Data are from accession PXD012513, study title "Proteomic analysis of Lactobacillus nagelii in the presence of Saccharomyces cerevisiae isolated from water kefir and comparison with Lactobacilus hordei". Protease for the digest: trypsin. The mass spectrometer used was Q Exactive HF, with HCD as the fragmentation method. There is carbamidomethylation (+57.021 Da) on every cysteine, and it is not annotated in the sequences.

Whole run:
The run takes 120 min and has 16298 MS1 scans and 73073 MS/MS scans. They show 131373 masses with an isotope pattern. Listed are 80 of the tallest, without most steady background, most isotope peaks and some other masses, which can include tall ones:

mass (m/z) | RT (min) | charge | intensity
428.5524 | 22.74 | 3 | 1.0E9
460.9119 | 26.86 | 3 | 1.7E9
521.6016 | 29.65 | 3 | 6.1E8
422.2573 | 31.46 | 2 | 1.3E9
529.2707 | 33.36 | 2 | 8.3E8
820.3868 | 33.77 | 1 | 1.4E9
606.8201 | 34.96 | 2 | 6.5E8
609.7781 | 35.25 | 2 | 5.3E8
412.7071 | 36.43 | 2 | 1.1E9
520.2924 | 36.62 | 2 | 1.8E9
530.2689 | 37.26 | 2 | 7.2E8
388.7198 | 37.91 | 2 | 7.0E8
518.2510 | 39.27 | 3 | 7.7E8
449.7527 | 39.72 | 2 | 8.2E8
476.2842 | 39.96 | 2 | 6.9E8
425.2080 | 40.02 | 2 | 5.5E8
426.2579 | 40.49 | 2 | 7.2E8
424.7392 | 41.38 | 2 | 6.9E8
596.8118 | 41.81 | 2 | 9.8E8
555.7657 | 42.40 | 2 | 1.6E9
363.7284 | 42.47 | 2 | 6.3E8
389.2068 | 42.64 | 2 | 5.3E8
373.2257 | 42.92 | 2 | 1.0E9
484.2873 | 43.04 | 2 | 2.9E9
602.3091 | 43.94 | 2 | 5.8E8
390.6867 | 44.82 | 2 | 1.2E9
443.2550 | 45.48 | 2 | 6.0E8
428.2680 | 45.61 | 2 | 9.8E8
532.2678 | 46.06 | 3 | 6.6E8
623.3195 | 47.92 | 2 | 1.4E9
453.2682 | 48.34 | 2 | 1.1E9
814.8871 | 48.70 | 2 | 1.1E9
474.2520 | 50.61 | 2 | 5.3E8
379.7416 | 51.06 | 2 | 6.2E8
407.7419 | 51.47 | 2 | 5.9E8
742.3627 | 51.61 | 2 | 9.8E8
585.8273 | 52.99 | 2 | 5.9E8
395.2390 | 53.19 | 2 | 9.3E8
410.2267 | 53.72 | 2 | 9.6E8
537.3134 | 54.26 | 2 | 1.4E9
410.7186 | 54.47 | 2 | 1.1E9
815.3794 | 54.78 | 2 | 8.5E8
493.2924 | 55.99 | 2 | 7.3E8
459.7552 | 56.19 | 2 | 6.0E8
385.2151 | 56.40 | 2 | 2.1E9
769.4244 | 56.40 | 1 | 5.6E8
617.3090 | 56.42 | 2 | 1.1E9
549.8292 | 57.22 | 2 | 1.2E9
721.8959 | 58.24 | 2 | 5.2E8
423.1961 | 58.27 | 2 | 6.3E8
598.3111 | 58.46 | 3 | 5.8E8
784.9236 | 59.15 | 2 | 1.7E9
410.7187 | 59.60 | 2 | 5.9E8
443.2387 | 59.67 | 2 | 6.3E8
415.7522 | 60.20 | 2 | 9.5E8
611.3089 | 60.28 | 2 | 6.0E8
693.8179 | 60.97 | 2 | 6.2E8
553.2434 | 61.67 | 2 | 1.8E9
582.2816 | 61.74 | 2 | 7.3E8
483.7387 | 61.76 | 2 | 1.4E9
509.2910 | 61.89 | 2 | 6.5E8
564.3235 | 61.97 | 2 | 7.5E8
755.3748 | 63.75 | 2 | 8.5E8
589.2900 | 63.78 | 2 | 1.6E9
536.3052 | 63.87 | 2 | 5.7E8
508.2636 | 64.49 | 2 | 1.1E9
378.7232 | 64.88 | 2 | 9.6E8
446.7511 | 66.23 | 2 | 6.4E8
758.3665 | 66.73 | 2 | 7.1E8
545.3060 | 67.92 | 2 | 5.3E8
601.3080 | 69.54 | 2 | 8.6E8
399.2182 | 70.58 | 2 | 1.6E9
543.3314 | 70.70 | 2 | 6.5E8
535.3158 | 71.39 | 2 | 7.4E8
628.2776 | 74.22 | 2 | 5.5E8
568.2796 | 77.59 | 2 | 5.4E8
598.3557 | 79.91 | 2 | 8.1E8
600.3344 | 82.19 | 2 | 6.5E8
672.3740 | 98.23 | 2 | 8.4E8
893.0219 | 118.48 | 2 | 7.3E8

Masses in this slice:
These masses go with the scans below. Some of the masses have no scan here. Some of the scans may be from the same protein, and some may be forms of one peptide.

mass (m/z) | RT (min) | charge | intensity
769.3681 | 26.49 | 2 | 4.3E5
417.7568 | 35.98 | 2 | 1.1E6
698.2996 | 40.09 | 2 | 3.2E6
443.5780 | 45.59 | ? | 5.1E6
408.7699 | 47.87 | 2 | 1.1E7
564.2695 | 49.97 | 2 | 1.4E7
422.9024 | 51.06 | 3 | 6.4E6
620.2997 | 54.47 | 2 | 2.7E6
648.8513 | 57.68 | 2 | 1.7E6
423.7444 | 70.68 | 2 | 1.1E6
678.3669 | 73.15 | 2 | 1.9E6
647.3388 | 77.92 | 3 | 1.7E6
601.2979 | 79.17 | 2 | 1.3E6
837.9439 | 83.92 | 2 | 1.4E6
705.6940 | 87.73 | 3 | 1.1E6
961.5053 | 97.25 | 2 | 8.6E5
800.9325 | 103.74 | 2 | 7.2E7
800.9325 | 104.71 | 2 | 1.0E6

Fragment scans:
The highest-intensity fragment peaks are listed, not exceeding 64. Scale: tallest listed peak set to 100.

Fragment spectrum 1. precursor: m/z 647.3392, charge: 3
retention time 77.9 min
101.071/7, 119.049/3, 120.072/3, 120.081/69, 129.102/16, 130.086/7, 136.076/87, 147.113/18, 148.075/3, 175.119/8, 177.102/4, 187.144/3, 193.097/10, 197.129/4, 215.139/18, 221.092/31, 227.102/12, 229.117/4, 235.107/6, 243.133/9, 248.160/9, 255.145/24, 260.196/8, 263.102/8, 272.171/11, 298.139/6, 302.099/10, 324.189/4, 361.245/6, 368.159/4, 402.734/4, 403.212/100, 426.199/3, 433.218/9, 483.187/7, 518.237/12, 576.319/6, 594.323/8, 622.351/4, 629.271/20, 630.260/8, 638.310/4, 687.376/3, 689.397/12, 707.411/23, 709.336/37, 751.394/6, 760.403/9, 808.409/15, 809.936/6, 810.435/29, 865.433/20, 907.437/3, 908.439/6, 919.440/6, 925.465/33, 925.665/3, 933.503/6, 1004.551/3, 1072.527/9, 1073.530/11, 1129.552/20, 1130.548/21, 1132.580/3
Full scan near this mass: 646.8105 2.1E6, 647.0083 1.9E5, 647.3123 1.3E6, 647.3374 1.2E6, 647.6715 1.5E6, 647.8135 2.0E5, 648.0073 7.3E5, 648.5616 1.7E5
Match: IIHETLPEAQVGCMLTK
Conf.: secure, 99%
Ions assigned:
  147.11 y1
  248.16 y2
  361.25 y3
  709.34 y6
  808.41 y7
  594.32 b5
  707.41 b6
  402.73 b7^2
  933.50 b8
  129.10 y1-H2O
  130.09 y1-NH3
  919.44 y8-NH3
  576.32 b5-H2O
  689.40 b6-H2O
  101.07 imm. Q
Probable second peptide in the scan: YGFDTSNTFIK/2 at m/z 646.81, with b2 221.09, y2 260.20, b3 368.16, b4 483.19, y5 622.35, y7 810.44, y8 925.47, y9 1072.53, y10 1129.55

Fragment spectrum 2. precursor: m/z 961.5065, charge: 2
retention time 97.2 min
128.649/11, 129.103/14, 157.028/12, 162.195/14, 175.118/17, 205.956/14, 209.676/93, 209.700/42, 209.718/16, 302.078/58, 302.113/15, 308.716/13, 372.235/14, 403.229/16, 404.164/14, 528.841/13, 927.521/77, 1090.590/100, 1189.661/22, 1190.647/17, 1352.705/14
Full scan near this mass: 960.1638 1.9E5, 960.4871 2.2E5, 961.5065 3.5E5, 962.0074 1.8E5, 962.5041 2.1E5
Match: DILNNYVYPNTLVVER
Conf.: probable, 90%
Ions assigned:
  175.12 y1
  403.23 y3
  927.52 y8
  1090.59 y9
  1189.66 y10
  1352.71 y11

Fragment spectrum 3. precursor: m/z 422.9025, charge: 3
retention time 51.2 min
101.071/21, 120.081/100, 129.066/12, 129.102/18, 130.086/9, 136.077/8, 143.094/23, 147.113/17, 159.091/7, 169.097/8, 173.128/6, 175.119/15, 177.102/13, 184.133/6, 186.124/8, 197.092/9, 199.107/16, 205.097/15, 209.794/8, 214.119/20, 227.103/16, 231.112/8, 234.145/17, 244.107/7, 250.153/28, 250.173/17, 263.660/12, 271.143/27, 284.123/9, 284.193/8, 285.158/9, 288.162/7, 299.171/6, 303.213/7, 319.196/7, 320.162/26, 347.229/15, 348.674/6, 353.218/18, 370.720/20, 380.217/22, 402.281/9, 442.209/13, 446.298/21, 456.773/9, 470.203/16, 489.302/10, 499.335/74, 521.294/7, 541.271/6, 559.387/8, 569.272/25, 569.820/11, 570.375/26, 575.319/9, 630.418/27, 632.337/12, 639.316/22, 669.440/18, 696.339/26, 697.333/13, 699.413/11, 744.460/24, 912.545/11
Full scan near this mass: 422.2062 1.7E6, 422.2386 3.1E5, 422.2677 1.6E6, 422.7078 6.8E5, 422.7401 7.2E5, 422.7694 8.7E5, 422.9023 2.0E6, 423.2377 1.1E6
Match: GAPEGWVAPVKR
Conf.: secure, 99%
Ions assigned:
  175.12 y1
  303.21 y2
  402.28 y3
  499.34 y4
  250.17 y4^2
  570.38 y5
  669.44 y6
  912.55 y8
  456.77 y8^2
  521.29 y9^2
  569.82 y10^2
  380.22 y10^3
  129.07 b2
  697.33 b7
  101.07 a2
  284.12 PEG internal
  470.20 PEGW internal
  569.27 PEGWV internal
  159.09 imm. W

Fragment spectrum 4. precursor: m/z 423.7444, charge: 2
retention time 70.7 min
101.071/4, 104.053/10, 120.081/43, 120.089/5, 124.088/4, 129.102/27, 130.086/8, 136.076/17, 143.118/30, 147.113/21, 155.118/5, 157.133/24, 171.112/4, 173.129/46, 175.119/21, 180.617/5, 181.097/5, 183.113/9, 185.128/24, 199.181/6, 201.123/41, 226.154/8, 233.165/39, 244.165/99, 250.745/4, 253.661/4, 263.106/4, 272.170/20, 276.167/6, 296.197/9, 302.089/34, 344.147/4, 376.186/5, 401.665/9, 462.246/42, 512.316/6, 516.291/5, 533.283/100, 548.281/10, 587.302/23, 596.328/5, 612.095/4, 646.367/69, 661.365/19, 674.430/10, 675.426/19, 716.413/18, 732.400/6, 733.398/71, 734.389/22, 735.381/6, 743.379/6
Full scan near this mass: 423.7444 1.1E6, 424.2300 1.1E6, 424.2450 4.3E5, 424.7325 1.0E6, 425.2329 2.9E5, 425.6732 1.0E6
Match: LSIAWTR
Conf.: secure, 99%
Ions assigned:
  175.12 y1
  276.17 y2
  462.25 y3
  533.28 y4
  646.37 y5
  733.40 y6
  201.12 b2
  183.11 b2-H2O
  296.20 b3-H2O
  173.13 a2

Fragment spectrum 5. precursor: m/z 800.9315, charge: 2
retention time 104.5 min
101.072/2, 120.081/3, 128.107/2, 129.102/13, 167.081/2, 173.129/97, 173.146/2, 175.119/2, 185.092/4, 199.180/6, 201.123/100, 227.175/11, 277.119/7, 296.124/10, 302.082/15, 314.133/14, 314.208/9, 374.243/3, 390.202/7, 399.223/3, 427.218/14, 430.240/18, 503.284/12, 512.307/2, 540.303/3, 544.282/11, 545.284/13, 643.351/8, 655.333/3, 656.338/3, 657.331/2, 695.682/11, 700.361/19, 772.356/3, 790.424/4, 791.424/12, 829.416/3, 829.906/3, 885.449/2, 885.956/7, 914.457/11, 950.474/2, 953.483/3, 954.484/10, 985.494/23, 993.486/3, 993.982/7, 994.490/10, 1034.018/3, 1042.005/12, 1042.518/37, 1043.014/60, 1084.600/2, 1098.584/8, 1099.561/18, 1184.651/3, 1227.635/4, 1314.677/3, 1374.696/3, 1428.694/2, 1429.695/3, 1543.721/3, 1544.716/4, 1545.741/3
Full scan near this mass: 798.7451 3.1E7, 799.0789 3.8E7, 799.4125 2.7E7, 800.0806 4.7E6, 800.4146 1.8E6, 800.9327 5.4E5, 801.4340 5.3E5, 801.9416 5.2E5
Match: ILFEIADVPEEVAR
Conf.: probable, 90%
Ions assigned:
  175.12 y1
  700.36 y6
  914.46 y8
  985.49 y9
  1098.58 y10
  1227.64 y11
  1374.70 y12
  227.18 b2
  374.24 b3
  503.28 b4
  199.18 a2
  120.08 imm. F

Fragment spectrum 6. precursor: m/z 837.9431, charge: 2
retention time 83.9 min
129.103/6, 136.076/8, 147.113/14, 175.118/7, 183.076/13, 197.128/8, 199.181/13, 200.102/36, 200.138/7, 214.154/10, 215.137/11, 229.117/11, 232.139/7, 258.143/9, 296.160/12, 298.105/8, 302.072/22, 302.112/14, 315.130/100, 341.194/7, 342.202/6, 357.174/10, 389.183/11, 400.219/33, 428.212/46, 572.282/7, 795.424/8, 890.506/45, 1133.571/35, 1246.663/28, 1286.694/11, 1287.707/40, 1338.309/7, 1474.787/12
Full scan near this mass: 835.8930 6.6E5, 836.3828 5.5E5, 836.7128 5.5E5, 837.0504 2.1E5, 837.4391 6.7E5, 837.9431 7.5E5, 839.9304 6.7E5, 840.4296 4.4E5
Match: AQDIIDQPYQIIEK with an M+1 precursor
Conf.: probable, 90%
Ions assigned:
  147.11 y1
  890.51 y7
  1133.57 y9
  1246.66 y10
  1474.79 y12
  200.10 b2
  315.13 b3
  428.21 b4
  129.10 y1-H2O
  258.14 y2-H2O
  183.08 b2-NH3
  298.11 b3-NH3
  400.22 a4
  229.12 DI internal
  342.20 DII internal
  357.17 QDI internal
  389.18 QPY internal
  136.08 imm. Y

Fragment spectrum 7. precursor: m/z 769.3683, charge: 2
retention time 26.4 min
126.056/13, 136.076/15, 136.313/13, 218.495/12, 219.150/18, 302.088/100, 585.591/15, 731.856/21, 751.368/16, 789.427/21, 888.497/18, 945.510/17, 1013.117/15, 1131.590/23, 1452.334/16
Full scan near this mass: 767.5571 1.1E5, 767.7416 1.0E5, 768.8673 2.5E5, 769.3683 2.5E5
Match: FVKREEVGGESNEG with an M+1 precursor
Conf.: favoured, 80%
Other possibilities: another sequence or form [outside chance, 20%]
Ions assigned:
  789.43 b6
  888.50 b7
  945.51 b8
  1131.59 b10
  219.15 a2

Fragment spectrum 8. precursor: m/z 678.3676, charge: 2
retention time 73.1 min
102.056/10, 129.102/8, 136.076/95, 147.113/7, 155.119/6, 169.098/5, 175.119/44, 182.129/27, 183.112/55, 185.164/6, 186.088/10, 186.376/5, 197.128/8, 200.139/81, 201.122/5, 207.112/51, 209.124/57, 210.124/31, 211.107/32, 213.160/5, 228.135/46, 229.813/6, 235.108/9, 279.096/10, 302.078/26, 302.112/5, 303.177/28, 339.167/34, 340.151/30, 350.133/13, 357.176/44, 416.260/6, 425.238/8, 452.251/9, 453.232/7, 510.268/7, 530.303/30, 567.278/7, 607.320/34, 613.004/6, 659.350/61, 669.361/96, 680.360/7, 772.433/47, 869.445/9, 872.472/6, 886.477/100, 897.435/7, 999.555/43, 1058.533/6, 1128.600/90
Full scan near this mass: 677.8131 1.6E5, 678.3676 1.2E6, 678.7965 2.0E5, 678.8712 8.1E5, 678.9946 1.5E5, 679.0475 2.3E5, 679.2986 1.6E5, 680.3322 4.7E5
Match: QVEINLENIQR
Conf.: secure, 99%
Ions assigned:
  175.12 y1
  303.18 y2
  416.26 y3
  530.30 y4
  659.35 y5
  772.43 y6
  886.48 y7
  999.56 y8
  1128.60 y9
  228.14 b2
  357.18 b3
  869.45 y7-NH3
  210.12 b2-H2O
  211.11 b2-NH3
  339.17 b3-H2O
  340.15 b3-NH3
  452.25 b4-H2O
  453.23 b4-NH3
  567.28 b5-NH3
  680.36 b6-NH3
  200.14 a2
  669.36 prec-H2O^2
  102.06 imm. E

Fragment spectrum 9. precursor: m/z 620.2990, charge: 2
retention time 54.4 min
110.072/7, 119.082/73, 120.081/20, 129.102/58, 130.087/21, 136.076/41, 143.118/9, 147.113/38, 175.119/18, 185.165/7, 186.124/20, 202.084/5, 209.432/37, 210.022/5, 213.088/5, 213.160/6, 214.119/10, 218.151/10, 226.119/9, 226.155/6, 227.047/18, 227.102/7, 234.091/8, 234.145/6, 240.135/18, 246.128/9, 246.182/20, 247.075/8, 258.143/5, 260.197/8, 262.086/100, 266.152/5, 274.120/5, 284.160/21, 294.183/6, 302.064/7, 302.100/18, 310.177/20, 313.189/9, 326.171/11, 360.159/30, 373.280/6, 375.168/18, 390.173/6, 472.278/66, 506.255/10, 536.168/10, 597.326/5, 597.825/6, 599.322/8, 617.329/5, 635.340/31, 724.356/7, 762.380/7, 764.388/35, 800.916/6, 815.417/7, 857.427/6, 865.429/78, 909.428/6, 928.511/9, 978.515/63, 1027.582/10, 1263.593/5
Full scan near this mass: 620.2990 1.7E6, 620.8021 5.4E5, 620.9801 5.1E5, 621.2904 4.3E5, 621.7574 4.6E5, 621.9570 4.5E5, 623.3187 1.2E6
Match: TCITEYPEVK
Conf.: secure, 99%
Ions assigned:
  147.11 y1
  246.18 y2
  472.28 y4
  635.34 y5
  764.39 y6
  865.43 y7
  978.52 y8
  262.09 b2
  375.17 b3
  129.10 y1-H2O
  130.09 y1-NH3
  617.33 y5-H2O
  234.09 a2
  227.10 PE internal
  246.13 CI-CO internal
  274.12 CI internal
  326.17 PEV internal
  136.08 imm. Y

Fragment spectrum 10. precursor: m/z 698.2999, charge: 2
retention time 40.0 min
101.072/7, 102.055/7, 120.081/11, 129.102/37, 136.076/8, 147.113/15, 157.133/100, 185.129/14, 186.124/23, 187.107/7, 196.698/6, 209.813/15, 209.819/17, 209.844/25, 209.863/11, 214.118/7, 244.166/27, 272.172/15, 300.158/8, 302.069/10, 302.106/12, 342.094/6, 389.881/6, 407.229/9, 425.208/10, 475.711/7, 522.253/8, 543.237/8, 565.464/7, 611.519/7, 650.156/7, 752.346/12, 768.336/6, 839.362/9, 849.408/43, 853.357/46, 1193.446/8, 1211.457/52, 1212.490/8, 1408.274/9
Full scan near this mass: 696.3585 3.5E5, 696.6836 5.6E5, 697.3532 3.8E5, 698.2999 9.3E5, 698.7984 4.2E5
Match: AIDNETDDDYPK
Conf.: secure, 99%
Ions assigned:
  147.11 y1
  244.17 y2
  407.23 y3
  522.25 y4
  853.36 y7
  1211.46 y10
  185.13 b2
  300.16 b3
  543.24 b5
  129.10 y1-H2O
  1193.45 y10-H2O
  157.13 a2
  102.06 imm. E
  136.08 imm. Y

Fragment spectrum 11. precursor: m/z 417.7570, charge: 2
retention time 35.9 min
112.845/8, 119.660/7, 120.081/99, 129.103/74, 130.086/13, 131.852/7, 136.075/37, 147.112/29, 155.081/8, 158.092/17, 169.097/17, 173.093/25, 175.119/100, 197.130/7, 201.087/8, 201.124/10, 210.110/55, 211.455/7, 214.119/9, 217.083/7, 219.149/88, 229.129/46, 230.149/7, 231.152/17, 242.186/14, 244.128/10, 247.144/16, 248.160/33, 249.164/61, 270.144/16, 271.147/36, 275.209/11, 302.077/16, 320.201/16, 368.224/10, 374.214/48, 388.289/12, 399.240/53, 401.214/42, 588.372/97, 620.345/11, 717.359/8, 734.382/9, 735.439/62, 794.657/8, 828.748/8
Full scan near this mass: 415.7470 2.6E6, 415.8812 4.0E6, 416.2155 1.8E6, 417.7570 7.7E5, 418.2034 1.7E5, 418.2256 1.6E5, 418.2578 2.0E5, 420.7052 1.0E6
Match: VFAELKK
Conf.: favoured, 80%
Other possibilities: another sequence or form [outside chance, 20%]
Ions assigned:
  147.11 y1
  275.21 y2
  388.29 y3
  588.37 y5
  735.44 y6
  368.22 y6^2
  247.14 b2
  129.10 y1-H2O
  130.09 y1-NH3
  219.15 a2
  120.08 imm. F

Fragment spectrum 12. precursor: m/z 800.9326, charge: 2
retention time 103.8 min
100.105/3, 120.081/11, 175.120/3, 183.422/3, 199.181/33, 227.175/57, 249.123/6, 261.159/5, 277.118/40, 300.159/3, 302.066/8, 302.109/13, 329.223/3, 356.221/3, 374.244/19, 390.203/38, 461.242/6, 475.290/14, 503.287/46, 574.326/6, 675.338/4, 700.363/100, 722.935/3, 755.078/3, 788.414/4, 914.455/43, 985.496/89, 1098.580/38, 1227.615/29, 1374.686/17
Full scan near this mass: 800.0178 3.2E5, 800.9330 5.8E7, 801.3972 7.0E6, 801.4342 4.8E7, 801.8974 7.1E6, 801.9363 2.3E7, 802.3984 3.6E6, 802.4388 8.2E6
Same precursor as scan 5. The peaks in common include that scan's b4, y1, y6, y8, y9, y10, y11 and y12.
Match: ILFEIADVPEEVAR
Conf.: secure, 99%
Ions assigned:
  175.12 y1
  700.36 y6
  914.46 y8
  985.50 y9
  1098.58 y10
  1227.62 y11
  1374.69 y12
  227.18 b2
  374.24 b3
  503.29 b4
  199.18 a2
  475.29 a4
  249.12 FE-CO internal
  261.16 LF internal
  277.12 FE internal
  390.20 LFE internal
  461.24 FEIA internal
  120.08 imm. F

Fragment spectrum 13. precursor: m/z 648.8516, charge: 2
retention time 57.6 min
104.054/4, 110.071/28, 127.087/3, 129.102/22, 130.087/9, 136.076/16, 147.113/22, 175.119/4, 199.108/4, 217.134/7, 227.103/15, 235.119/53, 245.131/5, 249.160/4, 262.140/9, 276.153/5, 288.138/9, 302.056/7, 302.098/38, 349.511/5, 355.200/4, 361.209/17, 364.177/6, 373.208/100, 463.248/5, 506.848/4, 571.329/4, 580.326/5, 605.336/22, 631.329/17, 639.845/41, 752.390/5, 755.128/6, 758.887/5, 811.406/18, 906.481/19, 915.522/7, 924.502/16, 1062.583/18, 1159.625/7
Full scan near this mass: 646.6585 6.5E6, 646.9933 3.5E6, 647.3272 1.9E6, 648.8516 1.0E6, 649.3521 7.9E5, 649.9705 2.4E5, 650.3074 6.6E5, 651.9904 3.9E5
Match: HPFTSAGIIPEK
Conf.: secure, 99%
Ions assigned:
  147.11 y1
  276.15 y2
  373.21 y3
  915.52 y9
  1062.58 y10
  1159.63 y11
  580.33 y11^2
  235.12 b2
  811.41 b8
  924.50 b9
  129.10 y1-H2O
  130.09 y1-NH3
  355.20 y3-H2O
  364.18 b3-H2O
  906.48 b9-H2O
  639.85 prec-H2O^2
  199.11 PE-CO internal
  217.13 PF-CO internal
  227.10 PE internal
  245.13 PF internal
  110.07 imm. H

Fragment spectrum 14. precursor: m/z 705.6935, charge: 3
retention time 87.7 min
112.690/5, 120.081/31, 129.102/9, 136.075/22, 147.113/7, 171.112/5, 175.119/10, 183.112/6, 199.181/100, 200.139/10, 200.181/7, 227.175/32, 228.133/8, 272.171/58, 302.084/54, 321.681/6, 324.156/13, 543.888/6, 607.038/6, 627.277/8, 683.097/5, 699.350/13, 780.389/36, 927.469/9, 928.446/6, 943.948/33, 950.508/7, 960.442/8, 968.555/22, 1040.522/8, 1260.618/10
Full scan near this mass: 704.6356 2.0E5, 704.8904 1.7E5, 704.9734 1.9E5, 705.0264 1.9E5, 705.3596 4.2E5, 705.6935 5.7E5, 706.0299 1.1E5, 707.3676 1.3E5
Match: ILSTSDVHGYIFPTNFSSK with an M+2 precursor
Conf.: probable, 90%
Ions assigned:
  147.11 y1
  780.39 y7
  927.47 y8
  1040.52 y9
  1260.62 y11
  699.35 y12^2
  943.95 y17^2
  227.18 b2
  129.10 y1-H2O
  199.18 a2
  120.08 imm. F
  136.08 imm. Y

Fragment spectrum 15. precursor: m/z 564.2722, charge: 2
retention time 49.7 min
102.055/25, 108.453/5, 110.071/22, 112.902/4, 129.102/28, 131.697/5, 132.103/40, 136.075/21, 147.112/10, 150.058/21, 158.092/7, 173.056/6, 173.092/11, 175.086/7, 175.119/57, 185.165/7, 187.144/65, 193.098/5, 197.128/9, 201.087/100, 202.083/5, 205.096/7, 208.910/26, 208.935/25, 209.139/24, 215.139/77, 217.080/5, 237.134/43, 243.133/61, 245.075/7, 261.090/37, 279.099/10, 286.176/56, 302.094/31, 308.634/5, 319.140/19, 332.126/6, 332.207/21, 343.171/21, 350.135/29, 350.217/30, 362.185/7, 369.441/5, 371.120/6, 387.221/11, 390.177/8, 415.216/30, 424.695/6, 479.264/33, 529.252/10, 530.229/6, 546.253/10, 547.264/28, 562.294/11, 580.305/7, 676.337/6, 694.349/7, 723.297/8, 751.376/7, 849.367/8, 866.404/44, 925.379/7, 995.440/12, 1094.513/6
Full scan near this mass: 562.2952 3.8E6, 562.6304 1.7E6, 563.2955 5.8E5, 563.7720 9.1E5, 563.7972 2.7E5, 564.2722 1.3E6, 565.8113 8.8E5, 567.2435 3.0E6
Match: HVIETNGDEL with an M+1 precursor
Conf.: secure, 99%
Ions assigned:
  132.10 y1
  237.13 b2
  350.22 b3
  479.26 b4
  580.31 b5
  694.35 b6
  751.38 b7
  866.40 b8
  995.44 b9
  243.13 y2-H2O
  332.21 b3-H2O
  562.29 b5-H2O
  676.34 b6-H2O
  849.37 b8-NH3
  424.70 b8-H2O^2
  209.14 a2
  102.06 imm. E
  110.07 imm. H

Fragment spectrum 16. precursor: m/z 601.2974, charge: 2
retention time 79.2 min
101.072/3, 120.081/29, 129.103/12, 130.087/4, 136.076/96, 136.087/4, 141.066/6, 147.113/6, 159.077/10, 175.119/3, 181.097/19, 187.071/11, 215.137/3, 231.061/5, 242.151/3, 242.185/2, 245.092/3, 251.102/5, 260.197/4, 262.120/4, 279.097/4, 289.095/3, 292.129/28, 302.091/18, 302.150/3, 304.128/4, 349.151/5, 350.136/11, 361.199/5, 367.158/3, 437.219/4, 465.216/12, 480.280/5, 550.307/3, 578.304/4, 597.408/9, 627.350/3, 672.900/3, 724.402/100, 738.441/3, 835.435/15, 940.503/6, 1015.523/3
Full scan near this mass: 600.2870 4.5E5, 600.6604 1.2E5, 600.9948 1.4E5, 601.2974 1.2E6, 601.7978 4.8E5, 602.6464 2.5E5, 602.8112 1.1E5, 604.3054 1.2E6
Match: ADYQPFGYLK
Conf.: secure, 99%
Ions assigned:
  147.11 y1
  260.20 y2
  480.28 y4
  627.35 y5
  724.40 y6
  1015.52 y8
  187.07 b2
  350.14 b3
  129.10 y1-H2O
  130.09 y1-NH3
  242.19 y2-H2O
  835.44 y7-NH3
  159.08 a2
  251.10 DY-CO internal
  279.10 DY internal
  292.13 YQ internal
  302.15 PFG internal
  465.22 PFGY internal
  101.07 imm. Q
  120.08 imm. F
  136.08 imm. Y

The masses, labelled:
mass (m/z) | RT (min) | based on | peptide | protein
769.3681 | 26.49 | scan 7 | FVKREEVGGESNEG with an M+1 precursor (uncertain) | rplP, if the peptide is right
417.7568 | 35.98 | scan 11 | VFAELKK (uncertain) | Beta-glucosidase (A0A3S6QRS7), if the peptide is right
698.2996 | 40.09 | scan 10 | AIDNETDDDYPK | Beta-glucosidase (A0A3S6QRS7)
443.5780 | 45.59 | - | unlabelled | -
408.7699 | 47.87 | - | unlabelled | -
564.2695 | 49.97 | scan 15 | HVIETNGDEL with an M+1 precursor | Beta-glucosidase (A0A3S6QRS7)
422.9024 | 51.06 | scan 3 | GAPEGWVAPVKR | rplP
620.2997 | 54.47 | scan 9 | TCITEYPEVK | Beta-glucosidase (A0A3S6QRS7)
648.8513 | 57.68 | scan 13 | HPFTSAGIIPEK | Beta-glucosidase (A0A3S6QRS7)
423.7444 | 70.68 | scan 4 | LSIAWTR | Beta-glucosidase (A0A3S6QRS7)
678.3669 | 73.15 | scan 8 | QVEINLENIQR | Beta-glucosidase (A0A3S6QRS7)
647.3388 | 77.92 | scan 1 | IIHETLPEAQVGCMLTK | Beta-glucosidase (A0A3S6QRS7)
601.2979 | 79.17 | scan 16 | ADYQPFGYLK | Bifunctional metallophosphatase/5'-nucleotidase (A0A3S6QQJ3)
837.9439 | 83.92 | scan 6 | AQDIIDQPYQIIEK with an M+1 precursor | Bifunctional metallophosphatase/5'-nucleotidase (A0A3S6QQJ3)
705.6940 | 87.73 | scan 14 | ILSTSDVHGYIFPTNFSSK with an M+2 precursor | Bifunctional metallophosphatase/5'-nucleotidase (A0A3S6QQJ3)
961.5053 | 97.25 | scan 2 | DILNNYVYPNTLVVER | Bifunctional metallophosphatase/5'-nucleotidase (A0A3S6QQJ3)
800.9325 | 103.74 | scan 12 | ILFEIADVPEEVAR | rplP
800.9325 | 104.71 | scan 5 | ILFEIADVPEEVAR | rplP

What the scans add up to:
- Scans 1, 4, 8, 9, 10, 13 and 15: 7 peptides of Beta-glucosidase (BSQ49_01115, A0A3S6QRS7, Liquorilactobacillus hordei). These scans cover residues 49-71, 98-104, 171-180, 194-205, 230-246 and 472-481 of its 481 residues. Scan 11 may belong here too.
- Scans 2, 6, 14 and 16: 4 peptides of Bifunctional metallophosphatase/5'-nucleotidase (BSQ49_09160, A0A3S6QQJ3, Liquorilactobacillus hordei). These scans cover residues 5-33, 129-142 and 370-385 of its 519 residues.
- Scans 3, 5 and 12: 2 peptides of Large ribosomal subunit protein uL16 (rplP, A0A3Q8CS49, Liquorilactobacillus hordei). These scans cover residues 88-99 and 102-115 of its 144 residues. Scan 7 may belong here too.